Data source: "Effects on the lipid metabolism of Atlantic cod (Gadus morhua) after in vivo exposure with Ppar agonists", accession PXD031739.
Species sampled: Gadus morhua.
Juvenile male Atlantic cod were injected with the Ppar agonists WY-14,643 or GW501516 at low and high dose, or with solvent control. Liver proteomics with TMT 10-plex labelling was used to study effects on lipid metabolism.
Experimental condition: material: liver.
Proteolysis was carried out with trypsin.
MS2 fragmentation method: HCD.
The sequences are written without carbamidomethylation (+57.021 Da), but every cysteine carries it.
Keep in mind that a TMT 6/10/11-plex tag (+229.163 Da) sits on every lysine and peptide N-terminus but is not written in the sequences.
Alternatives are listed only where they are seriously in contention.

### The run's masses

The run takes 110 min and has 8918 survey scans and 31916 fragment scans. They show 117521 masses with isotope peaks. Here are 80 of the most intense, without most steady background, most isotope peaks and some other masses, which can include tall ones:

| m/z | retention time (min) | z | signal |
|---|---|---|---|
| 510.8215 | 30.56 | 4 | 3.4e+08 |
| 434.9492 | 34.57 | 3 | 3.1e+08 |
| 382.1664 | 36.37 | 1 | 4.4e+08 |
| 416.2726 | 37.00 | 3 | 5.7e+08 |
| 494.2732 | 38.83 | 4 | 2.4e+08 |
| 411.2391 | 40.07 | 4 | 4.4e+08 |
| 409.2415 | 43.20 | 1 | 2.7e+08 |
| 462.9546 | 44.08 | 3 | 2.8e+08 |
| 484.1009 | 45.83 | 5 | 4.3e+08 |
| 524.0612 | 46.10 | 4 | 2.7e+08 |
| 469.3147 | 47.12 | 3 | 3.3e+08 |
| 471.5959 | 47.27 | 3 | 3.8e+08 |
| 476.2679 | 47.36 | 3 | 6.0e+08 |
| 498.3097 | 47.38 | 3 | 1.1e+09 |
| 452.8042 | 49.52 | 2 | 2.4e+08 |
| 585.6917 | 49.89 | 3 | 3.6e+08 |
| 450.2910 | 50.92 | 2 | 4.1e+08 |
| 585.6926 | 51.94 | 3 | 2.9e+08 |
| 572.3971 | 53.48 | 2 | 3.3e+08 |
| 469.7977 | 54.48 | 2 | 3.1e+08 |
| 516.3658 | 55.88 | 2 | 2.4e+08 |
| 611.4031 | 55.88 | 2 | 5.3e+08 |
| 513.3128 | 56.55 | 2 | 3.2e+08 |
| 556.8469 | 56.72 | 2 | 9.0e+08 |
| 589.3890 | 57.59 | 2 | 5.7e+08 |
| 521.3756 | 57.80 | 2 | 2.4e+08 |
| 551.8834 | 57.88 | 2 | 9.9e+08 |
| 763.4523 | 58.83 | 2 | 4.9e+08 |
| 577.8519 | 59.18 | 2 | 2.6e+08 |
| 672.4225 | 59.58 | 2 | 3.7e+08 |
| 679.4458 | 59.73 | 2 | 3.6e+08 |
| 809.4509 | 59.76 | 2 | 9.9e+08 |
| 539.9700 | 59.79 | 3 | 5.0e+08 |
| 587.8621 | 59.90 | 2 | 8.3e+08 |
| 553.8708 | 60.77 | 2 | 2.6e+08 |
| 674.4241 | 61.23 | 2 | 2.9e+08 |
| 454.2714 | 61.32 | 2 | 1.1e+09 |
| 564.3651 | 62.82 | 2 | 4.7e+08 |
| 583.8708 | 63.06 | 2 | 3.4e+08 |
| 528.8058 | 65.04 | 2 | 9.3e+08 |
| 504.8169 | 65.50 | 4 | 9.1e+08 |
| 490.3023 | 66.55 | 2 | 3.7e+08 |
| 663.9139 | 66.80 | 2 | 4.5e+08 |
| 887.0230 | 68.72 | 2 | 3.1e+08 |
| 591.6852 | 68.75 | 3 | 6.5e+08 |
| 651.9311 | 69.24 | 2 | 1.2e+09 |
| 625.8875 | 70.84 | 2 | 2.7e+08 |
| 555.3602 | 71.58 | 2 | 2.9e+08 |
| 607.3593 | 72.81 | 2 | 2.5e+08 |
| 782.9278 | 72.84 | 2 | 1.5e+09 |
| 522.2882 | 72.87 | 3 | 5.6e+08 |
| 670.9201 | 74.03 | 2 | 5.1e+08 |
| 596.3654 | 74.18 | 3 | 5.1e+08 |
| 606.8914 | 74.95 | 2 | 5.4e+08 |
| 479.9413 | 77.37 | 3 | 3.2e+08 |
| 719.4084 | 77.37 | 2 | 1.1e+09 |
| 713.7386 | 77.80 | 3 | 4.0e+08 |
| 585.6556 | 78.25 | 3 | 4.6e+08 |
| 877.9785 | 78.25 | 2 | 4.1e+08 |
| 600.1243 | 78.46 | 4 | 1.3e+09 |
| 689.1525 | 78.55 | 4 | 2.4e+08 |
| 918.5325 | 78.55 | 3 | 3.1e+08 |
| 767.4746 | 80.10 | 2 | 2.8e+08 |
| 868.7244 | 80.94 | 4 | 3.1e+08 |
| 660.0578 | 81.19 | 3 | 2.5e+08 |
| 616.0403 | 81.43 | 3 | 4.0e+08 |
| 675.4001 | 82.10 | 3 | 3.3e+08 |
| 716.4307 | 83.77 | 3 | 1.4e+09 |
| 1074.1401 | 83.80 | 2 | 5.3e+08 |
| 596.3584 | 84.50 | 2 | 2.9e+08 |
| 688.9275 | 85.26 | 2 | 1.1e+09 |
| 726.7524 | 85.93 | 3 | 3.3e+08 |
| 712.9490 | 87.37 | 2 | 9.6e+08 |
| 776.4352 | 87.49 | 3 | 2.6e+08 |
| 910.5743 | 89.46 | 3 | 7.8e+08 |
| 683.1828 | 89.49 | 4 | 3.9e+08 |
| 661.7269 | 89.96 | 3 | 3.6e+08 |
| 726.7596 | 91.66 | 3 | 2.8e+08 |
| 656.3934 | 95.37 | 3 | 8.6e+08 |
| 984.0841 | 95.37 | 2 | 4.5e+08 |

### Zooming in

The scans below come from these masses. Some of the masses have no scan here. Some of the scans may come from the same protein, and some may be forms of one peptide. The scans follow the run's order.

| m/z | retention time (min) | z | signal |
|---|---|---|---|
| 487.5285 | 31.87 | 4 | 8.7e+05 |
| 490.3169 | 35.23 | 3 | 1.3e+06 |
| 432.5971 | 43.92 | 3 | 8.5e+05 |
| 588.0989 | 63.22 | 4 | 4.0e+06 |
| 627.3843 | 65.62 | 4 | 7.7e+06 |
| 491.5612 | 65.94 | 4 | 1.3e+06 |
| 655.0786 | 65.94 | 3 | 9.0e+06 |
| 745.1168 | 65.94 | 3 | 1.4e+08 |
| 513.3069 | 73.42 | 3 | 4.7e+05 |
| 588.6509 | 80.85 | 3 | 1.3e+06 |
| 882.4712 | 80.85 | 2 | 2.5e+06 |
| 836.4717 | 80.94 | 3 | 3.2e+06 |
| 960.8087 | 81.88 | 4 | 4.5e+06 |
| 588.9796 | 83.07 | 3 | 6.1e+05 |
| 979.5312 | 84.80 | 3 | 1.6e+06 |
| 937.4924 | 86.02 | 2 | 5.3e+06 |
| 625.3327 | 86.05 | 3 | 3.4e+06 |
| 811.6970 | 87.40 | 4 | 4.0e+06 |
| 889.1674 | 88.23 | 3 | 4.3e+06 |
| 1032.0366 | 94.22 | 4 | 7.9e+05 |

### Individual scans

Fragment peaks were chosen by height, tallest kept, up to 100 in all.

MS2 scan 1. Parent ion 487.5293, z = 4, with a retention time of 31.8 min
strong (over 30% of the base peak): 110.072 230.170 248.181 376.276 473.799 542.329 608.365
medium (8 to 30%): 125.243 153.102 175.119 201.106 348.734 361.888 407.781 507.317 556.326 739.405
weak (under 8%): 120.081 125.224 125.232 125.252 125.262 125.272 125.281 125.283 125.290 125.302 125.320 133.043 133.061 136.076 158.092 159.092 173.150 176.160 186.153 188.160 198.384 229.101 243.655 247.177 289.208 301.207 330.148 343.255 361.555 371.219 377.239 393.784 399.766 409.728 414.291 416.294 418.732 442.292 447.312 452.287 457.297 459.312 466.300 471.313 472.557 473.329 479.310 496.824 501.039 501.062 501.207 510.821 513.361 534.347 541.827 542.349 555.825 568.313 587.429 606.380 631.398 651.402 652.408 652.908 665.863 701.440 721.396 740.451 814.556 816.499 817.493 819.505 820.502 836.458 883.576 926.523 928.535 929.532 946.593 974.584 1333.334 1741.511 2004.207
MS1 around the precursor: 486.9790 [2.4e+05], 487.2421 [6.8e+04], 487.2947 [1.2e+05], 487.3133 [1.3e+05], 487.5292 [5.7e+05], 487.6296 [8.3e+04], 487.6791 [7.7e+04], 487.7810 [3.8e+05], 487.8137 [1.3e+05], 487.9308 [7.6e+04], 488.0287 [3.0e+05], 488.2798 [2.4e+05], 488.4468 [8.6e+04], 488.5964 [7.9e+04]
Assignment: KLNCHPMTMK - 0.99
Protein: Alanine--glyoxylate aminotransferase 2, mitochondrial (LOC115532500, A0A8C5C5J5)
Identified fragments: 110.072: immonium H; 133.043: immonium C(cam); 230.170: whole tag; 330.148: internal PMT; 371.219: b5^3+; 376.276: y1; 407.781: b3^2+; 409.728: y5-H2O^2+; 418.732: y5^2+; 507.317: y2; 556.326: b5^2+; 587.429: b1; 608.365: y3; 721.396: y4-H2O; 739.405: y4; 814.556: b3; 836.458: y5; 946.593: a4; 974.584: b4

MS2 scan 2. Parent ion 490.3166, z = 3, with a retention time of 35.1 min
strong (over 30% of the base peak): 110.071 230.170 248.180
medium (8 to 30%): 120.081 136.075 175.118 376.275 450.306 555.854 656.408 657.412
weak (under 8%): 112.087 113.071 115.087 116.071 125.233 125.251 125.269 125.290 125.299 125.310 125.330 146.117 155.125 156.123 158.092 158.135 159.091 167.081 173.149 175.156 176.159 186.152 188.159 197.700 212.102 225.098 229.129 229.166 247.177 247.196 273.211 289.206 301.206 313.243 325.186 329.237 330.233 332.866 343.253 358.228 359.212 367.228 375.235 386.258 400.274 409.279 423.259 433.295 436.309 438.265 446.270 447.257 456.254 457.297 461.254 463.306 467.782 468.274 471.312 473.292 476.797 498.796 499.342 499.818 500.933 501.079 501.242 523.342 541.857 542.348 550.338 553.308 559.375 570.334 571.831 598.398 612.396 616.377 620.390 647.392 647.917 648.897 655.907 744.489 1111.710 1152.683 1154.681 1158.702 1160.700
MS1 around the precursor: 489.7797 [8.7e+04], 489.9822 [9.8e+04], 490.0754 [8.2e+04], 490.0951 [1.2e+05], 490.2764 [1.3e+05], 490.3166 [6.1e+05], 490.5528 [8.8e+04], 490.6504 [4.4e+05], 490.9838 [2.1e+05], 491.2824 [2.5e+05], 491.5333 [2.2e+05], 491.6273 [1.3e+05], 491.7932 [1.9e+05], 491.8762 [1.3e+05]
Assignment: QLAKPNLAR - 0.99
Protein: procollagen-proline 4-dioxygenase (p4ha2, A0A8C5CQ36)
Identified fragments: 112.087: immonium R-NH3; 158.092: y1-NH3; 175.118: y1; 229.129: y2-NH3; 230.170: whole tag; 330.233: a1; 358.228: b1; 450.306: b4^2+; 456.254: y4-NH3; 471.312: b2; 499.818: y7^2+; 542.348: b3; 553.308: y5-NH3; 555.854: b6^2+; 570.334: y5; 612.396: b7^2+; 647.917: b8^2+; 1111.710: y8

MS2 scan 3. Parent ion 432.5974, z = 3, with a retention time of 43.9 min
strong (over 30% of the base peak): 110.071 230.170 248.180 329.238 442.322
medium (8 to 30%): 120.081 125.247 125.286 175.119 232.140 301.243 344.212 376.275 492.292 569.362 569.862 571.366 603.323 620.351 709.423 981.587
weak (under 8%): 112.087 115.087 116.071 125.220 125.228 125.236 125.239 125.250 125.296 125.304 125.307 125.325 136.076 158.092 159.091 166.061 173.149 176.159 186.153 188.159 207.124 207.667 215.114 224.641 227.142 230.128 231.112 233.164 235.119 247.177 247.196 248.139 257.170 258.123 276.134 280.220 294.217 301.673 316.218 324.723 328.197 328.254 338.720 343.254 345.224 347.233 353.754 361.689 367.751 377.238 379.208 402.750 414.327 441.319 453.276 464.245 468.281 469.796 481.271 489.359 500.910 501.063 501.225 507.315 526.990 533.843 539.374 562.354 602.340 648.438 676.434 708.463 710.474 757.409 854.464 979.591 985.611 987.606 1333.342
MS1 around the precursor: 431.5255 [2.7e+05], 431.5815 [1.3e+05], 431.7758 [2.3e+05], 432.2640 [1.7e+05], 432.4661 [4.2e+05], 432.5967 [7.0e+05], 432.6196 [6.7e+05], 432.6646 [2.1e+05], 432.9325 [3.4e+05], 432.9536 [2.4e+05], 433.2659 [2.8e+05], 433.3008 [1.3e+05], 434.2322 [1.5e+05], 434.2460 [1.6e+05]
Assignment: VIPHQFIGR - 0.99
Protein: Glycerol-3-phosphate dehydrogenase [NAD(+)] (GPDH, Q6GUQ0)
Identified fragments: 110.071: immonium H; 112.087: immonium R-NH3; 120.081: immonium F; 158.092: y1-NH3; 175.119: y1; 207.124: internal PH-CO; 215.114: y2-NH3; 230.170: whole tag; 232.140: y2; 235.119: internal PH; 248.139: internal QF-CO; 276.134: internal QF; 301.243: a1; 328.197: y3-NH3; 329.238: b1; 338.720: b4^2+; 345.224: y3; 379.208: y6^2+; 402.750: b5^2+; 414.327: a2; 442.322: b2; 492.292: y4; 539.374: b3; 603.323: y5-NH3; 620.351: y5; 648.438: a4; 676.434: b4; 757.409: y6; 854.464: y7

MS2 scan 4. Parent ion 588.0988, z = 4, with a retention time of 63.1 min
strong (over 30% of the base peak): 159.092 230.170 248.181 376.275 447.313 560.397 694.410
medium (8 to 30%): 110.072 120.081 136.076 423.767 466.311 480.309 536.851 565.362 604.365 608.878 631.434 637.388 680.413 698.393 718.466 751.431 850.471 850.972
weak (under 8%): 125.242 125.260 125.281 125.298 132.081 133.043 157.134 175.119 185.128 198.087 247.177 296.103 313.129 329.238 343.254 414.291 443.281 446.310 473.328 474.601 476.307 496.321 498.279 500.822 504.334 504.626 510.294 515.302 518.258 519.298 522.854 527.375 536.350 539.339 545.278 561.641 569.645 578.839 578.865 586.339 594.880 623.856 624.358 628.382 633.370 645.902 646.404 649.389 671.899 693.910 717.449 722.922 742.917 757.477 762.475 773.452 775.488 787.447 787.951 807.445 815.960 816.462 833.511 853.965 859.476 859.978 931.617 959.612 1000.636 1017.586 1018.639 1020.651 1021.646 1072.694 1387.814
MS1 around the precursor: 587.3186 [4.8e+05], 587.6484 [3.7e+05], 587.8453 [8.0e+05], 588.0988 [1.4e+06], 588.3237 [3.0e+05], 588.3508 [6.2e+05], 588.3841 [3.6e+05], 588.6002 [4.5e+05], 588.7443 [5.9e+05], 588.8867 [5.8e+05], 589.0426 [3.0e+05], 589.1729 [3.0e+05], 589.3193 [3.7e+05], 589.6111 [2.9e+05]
Assignment: KVCIIGSGNWGSAIAK isolated at M+1 - 0.99
Protein: Glycerol-3-phosphate dehydrogenase [NAD(+)] (GPDH, Q6GUQ0)
Identified fragments: 133.043: immonium C(cam); 157.134: internal AI-CO; 159.092: immonium W; 185.128: internal AI; 230.170: whole tag; 376.275: y1; 423.767: b3^2+; 447.313: y2; 480.309: b4^2+; 536.851: b5^2+; 560.397: y3; 565.362: b6^2+; 608.878: b7^2+; 628.382: b8-H2O^2+; 631.434: y4; 637.388: b8^2+; 694.410: b9^2+; 718.466: y5; 757.477: y6-H2O; 775.488: y6; 787.447: b10^2+; 787.951: b10^2+ isotope; 807.445: b11-NH3^2+; 815.960: b11^2+; 816.462: b11^2+ isotope; 850.471: b12-H2O^2+; 850.972: b12-H2O^2+ isotope; 859.476: b12^2+; 859.978: b12^2+ isotope; 931.617: a4; 959.612: b4; 1072.694: b5; 1387.814: b9

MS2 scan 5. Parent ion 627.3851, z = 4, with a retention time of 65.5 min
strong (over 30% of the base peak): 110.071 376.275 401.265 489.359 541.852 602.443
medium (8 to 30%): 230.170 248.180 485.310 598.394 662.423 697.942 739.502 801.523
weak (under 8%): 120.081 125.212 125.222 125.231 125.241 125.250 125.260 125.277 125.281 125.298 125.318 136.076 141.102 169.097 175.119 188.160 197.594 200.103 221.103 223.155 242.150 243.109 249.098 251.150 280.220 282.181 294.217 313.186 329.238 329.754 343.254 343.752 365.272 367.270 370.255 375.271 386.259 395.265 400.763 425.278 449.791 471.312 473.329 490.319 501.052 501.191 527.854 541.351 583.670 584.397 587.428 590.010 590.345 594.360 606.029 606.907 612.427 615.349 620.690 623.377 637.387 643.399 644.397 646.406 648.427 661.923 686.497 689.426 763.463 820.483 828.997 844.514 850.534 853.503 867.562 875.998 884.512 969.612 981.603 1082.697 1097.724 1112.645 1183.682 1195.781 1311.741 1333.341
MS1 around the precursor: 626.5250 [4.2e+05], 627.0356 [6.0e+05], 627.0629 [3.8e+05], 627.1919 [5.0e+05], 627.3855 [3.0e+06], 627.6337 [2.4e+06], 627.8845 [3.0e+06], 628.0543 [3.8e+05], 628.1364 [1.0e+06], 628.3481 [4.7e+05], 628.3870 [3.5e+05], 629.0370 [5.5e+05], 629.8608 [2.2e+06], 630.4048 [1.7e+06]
Assignment: KVDPALLQAMNQHLIK - 0.99
Protein: Glucosamine (N-acetyl)-6-sulfatase (Sanfilippo disease IIID), b (gnsb, A0A8C4ZUH4)
Identified fragments: 110.071: immonium H; 141.102: internal PA-CO; 169.097: internal PA; 200.103: internal QA; 223.155: internal HL-CO; 230.170: whole tag; 242.150: internal LQ; 243.109: internal NQ; 251.150: internal HL; 282.181: internal PAL; 294.217: b1^2+; 313.186: internal LQA; 343.752: b2^2+; 370.255: y4^2+; 376.275: y1; 395.265: internal PALL; 401.265: b3^2+; 449.791: b4^2+; 485.310: b5^2+; 489.359: y2; 541.852: b6^2+; 587.428: b1; 594.360: internal PALLQA; 598.394: b7^2+; 602.443: y3; 662.423: b8^2+; 686.497: b2; 689.426: b9-NH3^2+; 697.942: b9^2+; 739.502: y4; 763.463: b10^2+; 801.523: b3; 820.483: b11^2+; 850.534: y5-NH3; 853.503: y13^2+; 867.562: y5; 875.998: b12-NH3^2+; 884.512: b12^2+; 969.612: b5; 981.603: y6; 1082.697: b6; 1112.645: y7; 1183.682: y8; 1195.781: b7; 1311.741: y9

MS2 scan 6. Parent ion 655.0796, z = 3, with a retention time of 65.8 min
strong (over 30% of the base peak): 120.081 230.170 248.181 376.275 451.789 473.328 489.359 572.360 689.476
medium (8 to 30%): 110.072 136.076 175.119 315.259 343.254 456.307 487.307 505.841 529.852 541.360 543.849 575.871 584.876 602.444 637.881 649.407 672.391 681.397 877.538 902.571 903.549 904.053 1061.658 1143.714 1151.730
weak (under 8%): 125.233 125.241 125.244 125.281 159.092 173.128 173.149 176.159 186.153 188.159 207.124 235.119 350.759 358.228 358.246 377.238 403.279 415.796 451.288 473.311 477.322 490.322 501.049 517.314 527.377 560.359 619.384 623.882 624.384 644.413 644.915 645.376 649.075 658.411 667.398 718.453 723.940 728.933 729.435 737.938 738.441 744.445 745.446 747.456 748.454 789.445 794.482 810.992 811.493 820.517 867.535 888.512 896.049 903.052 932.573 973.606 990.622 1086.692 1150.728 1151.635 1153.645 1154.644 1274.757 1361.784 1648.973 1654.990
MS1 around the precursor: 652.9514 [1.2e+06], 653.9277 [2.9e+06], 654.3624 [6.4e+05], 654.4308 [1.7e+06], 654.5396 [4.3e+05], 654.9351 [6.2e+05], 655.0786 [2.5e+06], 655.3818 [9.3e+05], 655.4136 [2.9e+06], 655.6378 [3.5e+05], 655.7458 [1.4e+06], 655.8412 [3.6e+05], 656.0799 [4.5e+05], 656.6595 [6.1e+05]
Assignment: IKSDALGMSLIK - 0.99
Protein: Glycerol-3-phosphate dehydrogenase [NAD(+)] (GPDH, Q6GUQ0)
Identified fragments: 230.170: whole tag; 315.259: a1; 343.254: b1; 350.759: b2^2+; 376.275: y1; 451.789: b4^2+; 487.307: b5^2+; 489.359: y2; 543.849: b6^2+; 572.360: b7^2+; 602.444: y3; 637.881: b8^2+; 649.075: precursor-H2O^3+; 649.407: precursor-NH3^3+; 672.391: b9-H2O^2+; 681.397: b9^2+; 689.476: y4; 728.933: b10-H2O^2+; 729.435: b10-H2O^2+ isotope; 737.938: b10^2+; 738.441: b10^2+ isotope; 794.482: b11^2+; 810.992: y11^2+; 811.493: y11^2+ isotope; 820.517: y5; 877.538: y6; 902.571: b4; 973.606: b5; 990.622: y7; 1061.658: y8; 1086.692: b6; 1143.714: b7; 1274.757: b8; 1361.784: b9

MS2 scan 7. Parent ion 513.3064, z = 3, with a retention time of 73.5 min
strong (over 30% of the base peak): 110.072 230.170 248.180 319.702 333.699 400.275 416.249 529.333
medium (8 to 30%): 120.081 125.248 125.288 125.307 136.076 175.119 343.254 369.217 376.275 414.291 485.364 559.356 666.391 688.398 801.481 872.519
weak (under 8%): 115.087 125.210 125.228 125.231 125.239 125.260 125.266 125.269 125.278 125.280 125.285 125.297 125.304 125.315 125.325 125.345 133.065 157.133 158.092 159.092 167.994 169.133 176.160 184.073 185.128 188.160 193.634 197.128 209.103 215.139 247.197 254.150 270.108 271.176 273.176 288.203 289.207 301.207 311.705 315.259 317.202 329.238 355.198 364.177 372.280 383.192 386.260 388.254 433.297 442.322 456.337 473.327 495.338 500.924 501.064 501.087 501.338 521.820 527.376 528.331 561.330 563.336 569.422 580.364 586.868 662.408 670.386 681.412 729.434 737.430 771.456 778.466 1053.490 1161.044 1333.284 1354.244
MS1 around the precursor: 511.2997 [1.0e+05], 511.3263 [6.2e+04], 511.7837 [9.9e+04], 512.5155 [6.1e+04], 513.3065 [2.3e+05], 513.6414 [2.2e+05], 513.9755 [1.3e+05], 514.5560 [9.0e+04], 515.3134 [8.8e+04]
Assignment: WIHALEGTILR - 0.99
Protein: Oxysterol-binding protein (A0A8C5CAY8)
Identified fragments: 110.072: immonium H; 157.133: internal AL-CO; 158.092: y1-NH3; 159.092: immonium W; 175.119: y1; 185.128: internal AL; 197.128: internal TI-H2O; 209.103: internal HA; 215.139: internal TI; 230.170: whole tag; 271.176: y2-NH3; 288.203: y2; 333.699: b3^2+; 369.217: b4^2+; 388.254: a1; 416.249: b1; 501.338: a2; 529.333: b2; 559.356: y5; 666.391: b3; 670.386: y6-H2O; 688.398: y6; 737.430: b4; 801.481: y7; 872.519: y8

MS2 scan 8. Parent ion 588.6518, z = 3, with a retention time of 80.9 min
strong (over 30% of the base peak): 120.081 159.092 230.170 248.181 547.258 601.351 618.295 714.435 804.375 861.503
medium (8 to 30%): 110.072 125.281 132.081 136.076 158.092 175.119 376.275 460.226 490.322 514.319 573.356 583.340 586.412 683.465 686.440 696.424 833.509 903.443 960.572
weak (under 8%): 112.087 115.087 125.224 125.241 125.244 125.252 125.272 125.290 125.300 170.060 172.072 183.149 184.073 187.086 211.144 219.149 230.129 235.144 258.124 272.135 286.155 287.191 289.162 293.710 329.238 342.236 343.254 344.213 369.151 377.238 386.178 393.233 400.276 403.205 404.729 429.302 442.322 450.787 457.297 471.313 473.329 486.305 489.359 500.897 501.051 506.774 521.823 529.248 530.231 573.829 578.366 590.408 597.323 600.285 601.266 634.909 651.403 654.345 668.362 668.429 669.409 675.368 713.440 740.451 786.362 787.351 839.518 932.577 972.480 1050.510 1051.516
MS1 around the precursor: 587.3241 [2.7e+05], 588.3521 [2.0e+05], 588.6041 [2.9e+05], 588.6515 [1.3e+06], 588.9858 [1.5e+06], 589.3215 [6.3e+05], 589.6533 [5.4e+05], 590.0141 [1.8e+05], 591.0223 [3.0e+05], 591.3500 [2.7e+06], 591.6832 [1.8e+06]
Assignment: GGLGSIFVWASGNGGR - 0.99
Protein: Furin (paired basic amino acid cleaving enzyme) a (furina, A0A8C5AR49)
Identified fragments: 112.087: immonium R-NH3; 120.081: immonium F; 158.092: y1-NH3; 159.092: immonium W; 172.072: internal GN; 175.119: y1; 230.129: internal WA-CO; 230.170: whole tag; 258.124: internal WA; 272.135: y3-NH3; 286.155: internal VW; 287.191: b1; 289.162: y3; 344.213: b2; 386.178: y4-NH3; 403.205: y4; 429.302: a3; 457.297: b3; 460.226: y5; 514.319: b4; 529.248: y6-H2O; 530.231: y6-NH3; 547.258: y6; 573.356: a5; 583.340: b5-H2O; 600.285: y7-H2O; 601.266: y7-NH3; 601.351: b5; 618.295: y7; 686.440: a6; 696.424: b6-H2O; 714.435: b6; 786.362: y8-H2O; 787.351: y8-NH3; 804.375: y8; 833.509: a7; 861.503: b7; 903.443: y9; 932.577: a8; 960.572: b8; 1050.510: y10; 1051.516: y10 isotope

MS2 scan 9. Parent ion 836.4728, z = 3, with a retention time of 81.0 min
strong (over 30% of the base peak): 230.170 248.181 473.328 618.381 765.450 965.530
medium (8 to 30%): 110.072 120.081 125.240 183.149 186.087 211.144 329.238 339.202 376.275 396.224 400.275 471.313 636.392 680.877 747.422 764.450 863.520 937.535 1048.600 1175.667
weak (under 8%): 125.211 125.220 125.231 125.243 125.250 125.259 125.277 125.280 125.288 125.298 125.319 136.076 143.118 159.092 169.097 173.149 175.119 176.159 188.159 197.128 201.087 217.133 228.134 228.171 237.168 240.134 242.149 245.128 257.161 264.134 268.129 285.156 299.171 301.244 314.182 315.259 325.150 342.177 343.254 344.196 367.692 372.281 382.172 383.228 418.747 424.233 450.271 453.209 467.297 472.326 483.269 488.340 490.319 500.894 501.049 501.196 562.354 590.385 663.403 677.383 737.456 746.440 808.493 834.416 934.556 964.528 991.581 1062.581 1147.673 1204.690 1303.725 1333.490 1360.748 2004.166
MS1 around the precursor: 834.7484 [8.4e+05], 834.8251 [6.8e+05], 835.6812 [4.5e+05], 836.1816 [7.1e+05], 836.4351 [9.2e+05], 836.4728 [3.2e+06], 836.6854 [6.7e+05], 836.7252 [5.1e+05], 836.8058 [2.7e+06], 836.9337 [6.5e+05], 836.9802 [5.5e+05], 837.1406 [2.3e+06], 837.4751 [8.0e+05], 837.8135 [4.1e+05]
Assignment: VAAFFAEPIQGVGGAVQYPK - 0.99
Protein: Alanine--glyoxylate aminotransferase 2, mitochondrial (LOC115532500, A0A8C5C5J5)
Identified fragments: 120.081: immonium F; 136.076: immonium Y; 183.149: internal PI-CO; 186.087: internal QG; 201.087: internal AE; 211.144: internal PI; 228.134: internal VQ; 230.170: whole tag; 237.168: y2^2+; 242.149: internal IQ; 285.156: internal QGV; 299.171: internal IQG; 301.244: a1; 329.238: b1; 339.202: internal PIQ; 342.177: internal QGVG; 372.281: a2; 376.275: y1; 396.224: internal PIQG; 400.275: b2; 471.313: b3; 473.328: y2; 590.385: a4; 618.381: b4; 636.392: y3; 737.456: a5; 746.440: y4-H2O; 747.422: y4-NH3; 764.450: y4; 765.450: b5; 863.520: y5; 934.556: y6; 937.535: a7; 965.530: b7; 991.581: y7; 1048.600: y8; 1062.581: b8; 1147.673: y9; 1175.667: b9; 1204.690: y10; 1303.725: b10; 1360.748: b11

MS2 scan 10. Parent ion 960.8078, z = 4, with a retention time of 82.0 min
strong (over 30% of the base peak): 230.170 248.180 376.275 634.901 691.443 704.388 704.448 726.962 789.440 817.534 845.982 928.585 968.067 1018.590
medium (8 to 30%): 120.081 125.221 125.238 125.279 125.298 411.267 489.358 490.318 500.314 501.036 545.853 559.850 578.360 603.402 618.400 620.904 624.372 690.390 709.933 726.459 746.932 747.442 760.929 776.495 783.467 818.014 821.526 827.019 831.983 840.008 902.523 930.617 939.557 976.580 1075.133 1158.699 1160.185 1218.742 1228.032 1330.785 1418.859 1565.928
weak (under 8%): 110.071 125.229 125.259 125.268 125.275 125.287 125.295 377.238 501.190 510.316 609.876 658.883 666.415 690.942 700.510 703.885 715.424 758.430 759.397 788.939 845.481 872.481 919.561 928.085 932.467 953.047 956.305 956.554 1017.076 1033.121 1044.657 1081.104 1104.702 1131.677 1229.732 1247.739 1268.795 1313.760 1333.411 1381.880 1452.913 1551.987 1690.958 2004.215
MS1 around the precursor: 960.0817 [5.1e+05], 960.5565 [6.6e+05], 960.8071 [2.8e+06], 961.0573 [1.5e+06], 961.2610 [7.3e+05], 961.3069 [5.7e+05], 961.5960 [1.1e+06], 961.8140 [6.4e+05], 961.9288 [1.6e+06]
Assignment: FSKPTVECLGILTGAQLFSLNKEELK isolated at M+1 - 0.99
Protein: EPS8 signaling adaptor L2 (eps8l2, A0A8C4ZRE4)
Identified fragments: 120.081: immonium F; 230.170: whole tag; 376.275: y1; 377.238: b1; 411.267: b3^2+; 489.358: y2; 510.316: b5^2+; 559.850: b6^2+; 609.876: y6^2+; 618.400: y3; 624.372: b7^2+; 666.415: y7^2+; 704.388: b8^2+; 709.933: y8^2+; 747.442: y4; 760.929: b9^2+; 783.467: y9^2+; 789.440: b10^2+; 821.526: b3; 840.008: y10^2+; 845.982: b11^2+; 902.523: b12^2+; 939.557: y12^2+; 953.047: b13^2+; 956.305: precursor-NH3^4+; 956.554: precursor-NH3^4+ isotope; 968.067: y13^2+; 1017.076: b15^2+; 1018.590: y14^2+; 1075.133: y15^2+; 1081.104: b16^2+; 1104.702: y5; 1131.677: y16^2+; 1160.185: y17^2+; 1218.742: y6; 1229.732: b7-H2O; 1247.739: b7; 1418.859: y8; 1565.928: y9; 1690.958: b11

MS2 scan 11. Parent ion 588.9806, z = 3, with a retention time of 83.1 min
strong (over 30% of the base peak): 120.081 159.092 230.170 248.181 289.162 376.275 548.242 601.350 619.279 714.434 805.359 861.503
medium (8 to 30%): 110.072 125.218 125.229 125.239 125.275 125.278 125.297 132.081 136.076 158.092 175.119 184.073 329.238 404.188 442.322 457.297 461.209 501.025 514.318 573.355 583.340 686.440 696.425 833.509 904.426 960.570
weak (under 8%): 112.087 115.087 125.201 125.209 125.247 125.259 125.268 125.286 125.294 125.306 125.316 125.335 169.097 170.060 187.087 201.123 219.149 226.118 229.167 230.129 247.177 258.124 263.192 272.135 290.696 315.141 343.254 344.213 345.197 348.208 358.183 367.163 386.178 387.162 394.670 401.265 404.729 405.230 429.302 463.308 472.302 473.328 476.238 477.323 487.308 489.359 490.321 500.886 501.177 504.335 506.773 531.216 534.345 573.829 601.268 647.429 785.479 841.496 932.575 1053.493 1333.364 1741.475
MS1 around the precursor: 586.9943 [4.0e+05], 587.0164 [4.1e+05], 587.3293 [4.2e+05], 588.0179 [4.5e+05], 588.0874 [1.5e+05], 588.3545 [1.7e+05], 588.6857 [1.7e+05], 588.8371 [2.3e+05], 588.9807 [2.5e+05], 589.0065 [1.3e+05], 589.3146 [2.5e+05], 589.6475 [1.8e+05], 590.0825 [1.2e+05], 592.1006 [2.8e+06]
Relative to scan 8, this peptide measures about 0.99 Da heavier. The peaks in common include that scan's b3, b4, b5, b6, b7, b8, y1 and y3. Moved by the same mass: scan 8's y4 to 404.188, y5 to 461.209, y6 to 548.242, y7 to 619.279, y8 to 805.359.
Assignment: GGLGSIFVWASGN(+0.98)GGR - 0.99
Protein: Furin (paired basic amino acid cleaving enzyme) a (furina, A0A8C5AR49)
Identified fragments: 112.087: immonium R-NH3; 120.081: immonium F; 158.092: y1-NH3; 159.092: immonium W; 175.119: y1; 201.123: internal SI; 230.129: internal WA-CO; 230.170: whole tag; 258.124: internal WA; 272.135: y3-NH3; 289.162: y3; 344.213: b2; 386.178: y4-H2O; 387.162: y4-NH3; 394.670: y8-NH3^2+; 404.188: y4; 429.302: a3; 457.297: b3; 461.209: y5; 514.318: b4; 531.216: y6-NH3; 548.242: y6; 573.355: a5; 583.340: b5-H2O; 601.268: y7-H2O; 601.350: b5; 619.279: y7; 686.440: a6; 696.425: b6-H2O; 714.434: b6; 805.359: y8; 833.509: a7; 861.503: b7; 904.426: y9; 932.575: a8; 960.570: b8

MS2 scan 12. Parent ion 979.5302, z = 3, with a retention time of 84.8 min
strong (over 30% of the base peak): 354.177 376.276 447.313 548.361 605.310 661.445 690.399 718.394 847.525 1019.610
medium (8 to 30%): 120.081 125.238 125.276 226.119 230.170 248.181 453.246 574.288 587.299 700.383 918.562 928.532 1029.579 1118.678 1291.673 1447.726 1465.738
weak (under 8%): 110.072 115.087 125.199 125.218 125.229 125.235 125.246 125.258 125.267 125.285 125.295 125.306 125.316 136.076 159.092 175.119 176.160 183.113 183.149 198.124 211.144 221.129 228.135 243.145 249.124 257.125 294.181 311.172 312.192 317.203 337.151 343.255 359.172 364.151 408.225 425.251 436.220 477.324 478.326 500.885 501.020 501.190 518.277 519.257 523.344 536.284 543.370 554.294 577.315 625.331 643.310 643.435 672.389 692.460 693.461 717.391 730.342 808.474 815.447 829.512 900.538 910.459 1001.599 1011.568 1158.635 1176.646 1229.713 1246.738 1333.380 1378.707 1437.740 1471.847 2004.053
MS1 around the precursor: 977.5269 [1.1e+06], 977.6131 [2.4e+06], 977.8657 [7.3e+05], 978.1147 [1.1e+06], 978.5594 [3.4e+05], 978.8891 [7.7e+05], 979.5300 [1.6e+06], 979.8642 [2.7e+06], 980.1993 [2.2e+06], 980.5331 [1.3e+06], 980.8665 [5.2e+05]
Assignment: SGGSSIPLTFDSSPQQVTAWLTAK - 0.99
Protein: EPS8 signaling adaptor L2 (eps8l2, A0A8C4ZRE4)
Identified fragments: 120.081: immonium F; 159.092: immonium W; 183.149: internal IP-CO; 198.124: internal PQ-CO; 211.144: internal IP; 221.129: internal TF-CO; 226.119: internal PQ; 228.135: internal QV; 230.170: whole tag; 249.124: internal TF; 257.125: internal QQ; 294.181: internal PLT-H2O; 312.192: internal PLT; 317.203: b1; 354.177: internal PQQ; 359.172: internal TAW; 364.151: internal TFD; 376.276: y1; 447.313: y2; 453.246: internal PQQV; 518.277: b4; 548.361: y3; 554.294: internal PQQVT; 574.288: internal PLTFD; 577.315: a5; 587.299: b5-H2O; 605.310: b5; 625.331: internal PQQVTA; 643.435: y4-H2O; 661.445: y4; 690.399: a6; 700.383: b6-H2O; 718.394: b6; 815.447: b7; 829.512: y5-H2O; 847.525: y5; 900.538: a8; 918.562: y6; 928.532: b8; 1001.599: y7-H2O; 1011.568: b9-H2O; 1019.610: y7; 1029.579: b9; 1118.678: y8; 1158.635: b10-H2O; 1176.646: b10; 1229.713: y9-NH3; 1246.738: y9; 1291.673: b11; 1378.707: b12; 1437.740: a13; 1447.726: b13-H2O; 1465.738: b13; 1471.847: y11

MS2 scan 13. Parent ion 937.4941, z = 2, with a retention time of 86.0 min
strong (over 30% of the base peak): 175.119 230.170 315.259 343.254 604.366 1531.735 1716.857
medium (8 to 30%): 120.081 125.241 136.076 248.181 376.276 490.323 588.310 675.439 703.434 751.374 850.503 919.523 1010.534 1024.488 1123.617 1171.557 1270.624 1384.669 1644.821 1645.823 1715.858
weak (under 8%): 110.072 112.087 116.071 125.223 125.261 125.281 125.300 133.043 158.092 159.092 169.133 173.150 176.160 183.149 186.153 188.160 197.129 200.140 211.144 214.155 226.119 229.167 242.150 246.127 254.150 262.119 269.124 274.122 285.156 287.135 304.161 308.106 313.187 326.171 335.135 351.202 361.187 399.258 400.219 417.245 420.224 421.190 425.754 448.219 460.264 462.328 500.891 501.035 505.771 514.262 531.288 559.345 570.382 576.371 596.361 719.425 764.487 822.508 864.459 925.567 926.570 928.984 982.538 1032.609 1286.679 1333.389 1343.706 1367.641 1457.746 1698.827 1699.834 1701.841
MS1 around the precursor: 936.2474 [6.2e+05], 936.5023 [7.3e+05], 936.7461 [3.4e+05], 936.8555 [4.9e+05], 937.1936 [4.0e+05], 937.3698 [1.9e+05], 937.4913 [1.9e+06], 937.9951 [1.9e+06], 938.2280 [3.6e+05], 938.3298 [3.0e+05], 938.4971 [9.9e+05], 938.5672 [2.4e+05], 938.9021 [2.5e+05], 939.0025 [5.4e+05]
Assignment: LFNVFCLYGNIER - 0.99
Protein: Heterogeneous nuclear ribonucleoprotein L (hnrnpl, A0A8C5C7S4)
Identified fragments: 112.087: immonium R-NH3; 120.081: immonium F; 133.043: immonium C(cam); 136.076: immonium Y; 158.092: y1-NH3; 175.119: y1; 230.170: whole tag; 246.127: internal CL-CO; 262.119: internal FN; 274.122: internal CL; 285.156: internal GNI; 287.135: y2-NH3; 304.161: y2; 308.106: internal FC; 315.259: a1; 335.135: internal YGN; 343.254: b1; 361.187: internal FNV; 400.219: y3-NH3; 417.245: y3; 421.190: internal FCL; 448.219: internal LYGN; 462.328: a2; 490.323: b2; 514.262: y4-NH3; 531.288: y4; 576.371: a3; 588.310: y5; 604.366: b3; 675.439: a4; 703.434: b4; 751.374: y6; 822.508: a5; 850.503: b5; 864.459: y7; 928.984: precursor-NH3^2+; 982.538: a6; 1010.534: b6; 1024.488: y8; 1123.617: b7; 1171.557: y9; 1270.624: y10; 1286.679: b8; 1343.706: b9; 1367.641: y11-NH3; 1384.669: y11; 1457.746: b10; 1531.735: y12

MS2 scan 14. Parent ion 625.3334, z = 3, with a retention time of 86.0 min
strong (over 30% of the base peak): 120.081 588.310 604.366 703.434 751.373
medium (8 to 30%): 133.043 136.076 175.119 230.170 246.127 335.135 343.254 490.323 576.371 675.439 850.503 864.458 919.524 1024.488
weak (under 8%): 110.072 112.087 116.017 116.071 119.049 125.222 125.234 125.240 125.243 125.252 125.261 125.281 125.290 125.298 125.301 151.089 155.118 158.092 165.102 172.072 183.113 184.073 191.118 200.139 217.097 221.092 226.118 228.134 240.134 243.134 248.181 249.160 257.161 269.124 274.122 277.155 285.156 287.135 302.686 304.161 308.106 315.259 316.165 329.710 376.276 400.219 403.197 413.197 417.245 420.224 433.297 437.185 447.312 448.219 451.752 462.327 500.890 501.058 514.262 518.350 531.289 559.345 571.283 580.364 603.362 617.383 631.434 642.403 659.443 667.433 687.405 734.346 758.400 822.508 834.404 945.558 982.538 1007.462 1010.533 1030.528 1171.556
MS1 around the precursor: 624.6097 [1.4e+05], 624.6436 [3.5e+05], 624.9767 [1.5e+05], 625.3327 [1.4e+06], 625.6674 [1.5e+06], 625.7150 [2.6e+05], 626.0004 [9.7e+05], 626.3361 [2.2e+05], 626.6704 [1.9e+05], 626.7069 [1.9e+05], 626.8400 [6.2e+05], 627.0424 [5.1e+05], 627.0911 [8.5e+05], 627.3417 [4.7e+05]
The same neutral mass as scan 13, in a different charge state and at about the same time. The peaks in common include scan 13's y2, y3, y4, y5, y6, y7, y8 and y9.
Assignment: LFNVFCLYGNIER - 0.99
Protein: Heterogeneous nuclear ribonucleoprotein L (hnrnpl, A0A8C5C7S4)
Identified fragments: 112.087: immonium R-NH3; 120.081: immonium F; 133.043: immonium C(cam); 136.076: immonium Y; 158.092: y1-NH3; 172.072: internal GN; 175.119: y1; 200.139: internal NI-CO; 221.092: internal YG; 228.134: internal NI; 230.170: whole tag; 243.134: internal IE; 246.127: internal CL-CO; 249.160: internal LY-CO; 274.122: internal CL; 277.155: internal LY; 285.156: internal GNI; 287.135: y2-NH3; 304.161: y2; 308.106: internal FC; 315.259: a1; 335.135: internal YGN; 343.254: b1; 400.219: y3-NH3; 417.245: y3; 437.185: internal CLY; 448.219: internal LYGN; 462.327: a2; 490.323: b2; 514.262: y4-NH3; 531.289: y4; 571.283: y5-NH3; 576.371: a3; 588.310: y5; 604.366: b3; 675.439: a4; 703.434: b4; 734.346: y6-NH3; 751.373: y6; 822.508: a5; 850.503: b5; 864.458: y7; 982.538: a6; 1007.462: y8-NH3; 1010.533: b6; 1024.488: y8; 1171.556: y9

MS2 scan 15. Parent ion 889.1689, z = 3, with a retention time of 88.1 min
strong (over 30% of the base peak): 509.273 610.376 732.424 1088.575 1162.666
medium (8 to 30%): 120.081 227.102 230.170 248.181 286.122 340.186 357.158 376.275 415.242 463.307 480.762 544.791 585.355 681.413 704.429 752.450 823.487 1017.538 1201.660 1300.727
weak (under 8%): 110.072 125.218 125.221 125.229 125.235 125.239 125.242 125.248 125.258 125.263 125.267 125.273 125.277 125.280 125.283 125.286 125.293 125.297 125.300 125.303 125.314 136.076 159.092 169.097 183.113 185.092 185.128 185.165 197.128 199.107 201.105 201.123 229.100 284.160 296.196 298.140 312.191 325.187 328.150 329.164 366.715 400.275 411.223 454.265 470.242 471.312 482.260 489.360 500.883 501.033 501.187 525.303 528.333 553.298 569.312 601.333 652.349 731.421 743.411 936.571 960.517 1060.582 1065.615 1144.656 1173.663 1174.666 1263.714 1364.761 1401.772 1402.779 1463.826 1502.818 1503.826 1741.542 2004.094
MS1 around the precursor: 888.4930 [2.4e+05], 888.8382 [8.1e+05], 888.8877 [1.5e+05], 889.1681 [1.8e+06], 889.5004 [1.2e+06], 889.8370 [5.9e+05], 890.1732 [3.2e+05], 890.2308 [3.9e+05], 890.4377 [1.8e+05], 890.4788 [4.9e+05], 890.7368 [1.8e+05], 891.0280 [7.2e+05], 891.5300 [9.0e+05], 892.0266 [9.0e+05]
Assignment: GIAGGFPMGALVTTPEIAAAFSK isolated at M+1 - 0.99
Protein: Alanine--glyoxylate aminotransferase 2, mitochondrial (LOC115532500, A0A8C5C5J5)
Identified fragments: 120.081: immonium F; 183.113: internal VT-H2O; 185.128: internal IA; 199.107: internal TP; 201.105: internal PM-CO; 201.123: internal VT; 227.102: internal PE; 229.100: internal PM; 230.170: whole tag; 286.122: internal PMG; 328.150: internal TPE; 340.186: internal PEI; 357.158: internal PMGA; 376.275: y1; 400.275: b2; 411.223: internal PEIA; 463.307: y2; 470.242: internal PMGAL; 471.312: b3; 482.260: internal PEIAA; 528.333: b4; 553.298: internal PEIAAA; 569.312: internal PMGALV; 585.355: b5; 610.376: y3; 681.413: y4; 704.429: a6; 732.424: b6; 752.450: y5; 823.487: y6; 936.571: y7; 960.517: b8; 1017.538: b9; 1060.582: a10; 1065.615: y8; 1088.575: b10; 1144.656: y9-H2O; 1162.666: y9; 1173.663: a11; 1174.666: a11 isotope; 1201.660: b11; 1263.714: y10; 1300.727: b12; 1364.761: y11; 1401.772: b13; 1402.779: b13 isotope; 1463.826: y12; 1502.818: b14; 1503.826: b14 isotope

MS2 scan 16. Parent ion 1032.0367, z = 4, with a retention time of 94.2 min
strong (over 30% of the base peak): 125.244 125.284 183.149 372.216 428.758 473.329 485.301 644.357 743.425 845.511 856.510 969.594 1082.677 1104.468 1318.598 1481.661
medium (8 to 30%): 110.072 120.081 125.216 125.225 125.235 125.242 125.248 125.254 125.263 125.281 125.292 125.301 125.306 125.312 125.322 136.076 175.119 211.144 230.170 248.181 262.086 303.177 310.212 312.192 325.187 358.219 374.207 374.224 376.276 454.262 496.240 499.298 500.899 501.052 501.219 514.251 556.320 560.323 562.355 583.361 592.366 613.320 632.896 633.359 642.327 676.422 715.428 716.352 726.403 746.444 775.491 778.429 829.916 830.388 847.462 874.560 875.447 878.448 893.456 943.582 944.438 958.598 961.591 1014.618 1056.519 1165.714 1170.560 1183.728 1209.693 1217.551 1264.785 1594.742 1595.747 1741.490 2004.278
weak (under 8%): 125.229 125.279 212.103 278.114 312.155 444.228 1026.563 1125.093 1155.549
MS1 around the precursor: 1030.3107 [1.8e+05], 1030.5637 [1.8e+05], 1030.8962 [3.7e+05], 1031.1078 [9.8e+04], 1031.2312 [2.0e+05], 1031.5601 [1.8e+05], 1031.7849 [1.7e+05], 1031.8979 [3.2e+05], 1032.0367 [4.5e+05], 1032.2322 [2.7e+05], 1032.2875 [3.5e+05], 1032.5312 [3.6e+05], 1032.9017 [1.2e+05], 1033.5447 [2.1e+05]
Assignment: SVNNVLLLTVM(+15.99)NPIYPITSDVLYTICNNCGPVQR isolated at M+2 - 0.90; or SVNNVLLLTVM(+15.99)N(+0.98)PIYPITSDVLYTICNNCGPVQR isolated at M+1 - 0.10
Protein: Heterogeneous nuclear ribonucleoprotein L (hnrnpl, A0A8C5C7S4)
Identified fragments, assuming the first: 136.076: immonium Y; 175.119: y1; 230.170: whole tag; 303.177: y2; 312.192: internal PIT; 325.187: internal NPI; 374.207: internal PIY; 499.298: y4; 514.251: internal PITSD; 556.320: y5; 613.320: internal PITSDV; 644.357: b4; 715.428: a5; 716.352: y6; 726.403: b5-NH3; 743.425: b5; 830.388: y7; 856.510: b6; 944.438: y8; 969.594: b7; 1082.677: b8; 1104.468: y9; 1165.714: b9-H2O; 1183.728: b9; 1217.551: y10; 1264.785: b10-H2O; 1318.598: y11; 1481.661: y12; 1594.742: y13; 1595.747: y13 isotope

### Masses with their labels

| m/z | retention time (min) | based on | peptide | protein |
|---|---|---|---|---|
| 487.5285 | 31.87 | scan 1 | KLNCHPMTMK | Alanine--glyoxylate aminotransferase 2, mitochondrial (A0A8C5C5J5) |
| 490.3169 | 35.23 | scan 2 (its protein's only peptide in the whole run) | QLAKPNLAR | p4ha2 (rests on one peptide) |
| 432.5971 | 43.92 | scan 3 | VIPHQFIGR | GPDH |
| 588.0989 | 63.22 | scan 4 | KVCIIGSGNWGSAIAK isolated at M+1 | GPDH |
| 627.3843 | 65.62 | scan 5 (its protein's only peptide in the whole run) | KVDPALLQAMNQHLIK | gnsb (rests on one peptide) |
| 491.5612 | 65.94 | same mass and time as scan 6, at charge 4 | IKSDALGMSLIK | GPDH |
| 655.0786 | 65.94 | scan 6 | IKSDALGMSLIK | GPDH |
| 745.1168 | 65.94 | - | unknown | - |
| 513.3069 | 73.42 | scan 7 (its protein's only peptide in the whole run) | WIHALEGTILR | Oxysterol-binding protein (A0A8C5CAY8) (rests on one peptide) |
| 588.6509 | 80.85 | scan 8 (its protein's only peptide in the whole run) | GGLGSIFVWASGNGGR | furina (rests on one peptide) |
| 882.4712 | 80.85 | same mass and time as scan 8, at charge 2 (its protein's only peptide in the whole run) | GGLGSIFVWASGNGGR | furina (rests on one peptide) |
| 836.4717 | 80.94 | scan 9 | VAAFFAEPIQGVGGAVQYPK | Alanine--glyoxylate aminotransferase 2, mitochondrial (A0A8C5C5J5) |
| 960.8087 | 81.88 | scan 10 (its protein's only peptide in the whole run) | FSKPTVECLGILTGAQLFSLNKEELK isolated at M+1 | eps8l2 (rests on one peptide) |
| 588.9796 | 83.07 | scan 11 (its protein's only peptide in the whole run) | GGLGSIFVWASGN(+0.98)GGR | furina (rests on one peptide) |
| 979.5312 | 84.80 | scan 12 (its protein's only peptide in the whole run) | SGGSSIPLTFDSSPQQVTAWLTAK | eps8l2 (rests on one peptide) |
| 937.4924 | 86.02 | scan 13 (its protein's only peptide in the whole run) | LFNVFCLYGNIER | hnrnpl (rests on one peptide) |
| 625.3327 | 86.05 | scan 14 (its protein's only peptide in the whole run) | LFNVFCLYGNIER | hnrnpl (rests on one peptide) |
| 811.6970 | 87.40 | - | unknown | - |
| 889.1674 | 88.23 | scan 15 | GIAGGFPMGALVTTPEIAAAFSK isolated at M+1 | Alanine--glyoxylate aminotransferase 2, mitochondrial (A0A8C5C5J5) |
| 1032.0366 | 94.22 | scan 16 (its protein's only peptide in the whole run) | SVNNVLLLTVM(+15.99)NPIYPITSDVLYTICNNCGPVQR isolated at M+2 | hnrnpl (rests on one peptide) |

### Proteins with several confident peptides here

- Scans 1, 9 and 15: 3 peptides of Alanine--glyoxylate aminotransferase 2, mitochondrial (LOC115532500, A0A8C5C5J5). These scans cover residues 74-83, 285-304 and 355-377 of its 515 residues.
- Scans 3, 4 and 6: 3 peptides of Glycerol-3-phosphate dehydrogenase [NAD(+)] (GPDH, Q6GUQ0). These scans cover residues 6-21, 93-101 and 110-121 of its 351 residues.
- Scans 10 and 12: 2 peptides of EPS8 signaling adaptor L2 (eps8l2, A0A8C4ZRE4). These scans cover residues 613-662 of its 718 residues.
- Scans 13, 14 and 16: 2 peptides of Heterogeneous nuclear ribonucleoprotein L (hnrnpl, A0A8C5C7S4). These scans cover residues 137-170 and 341-353 of its 531 residues.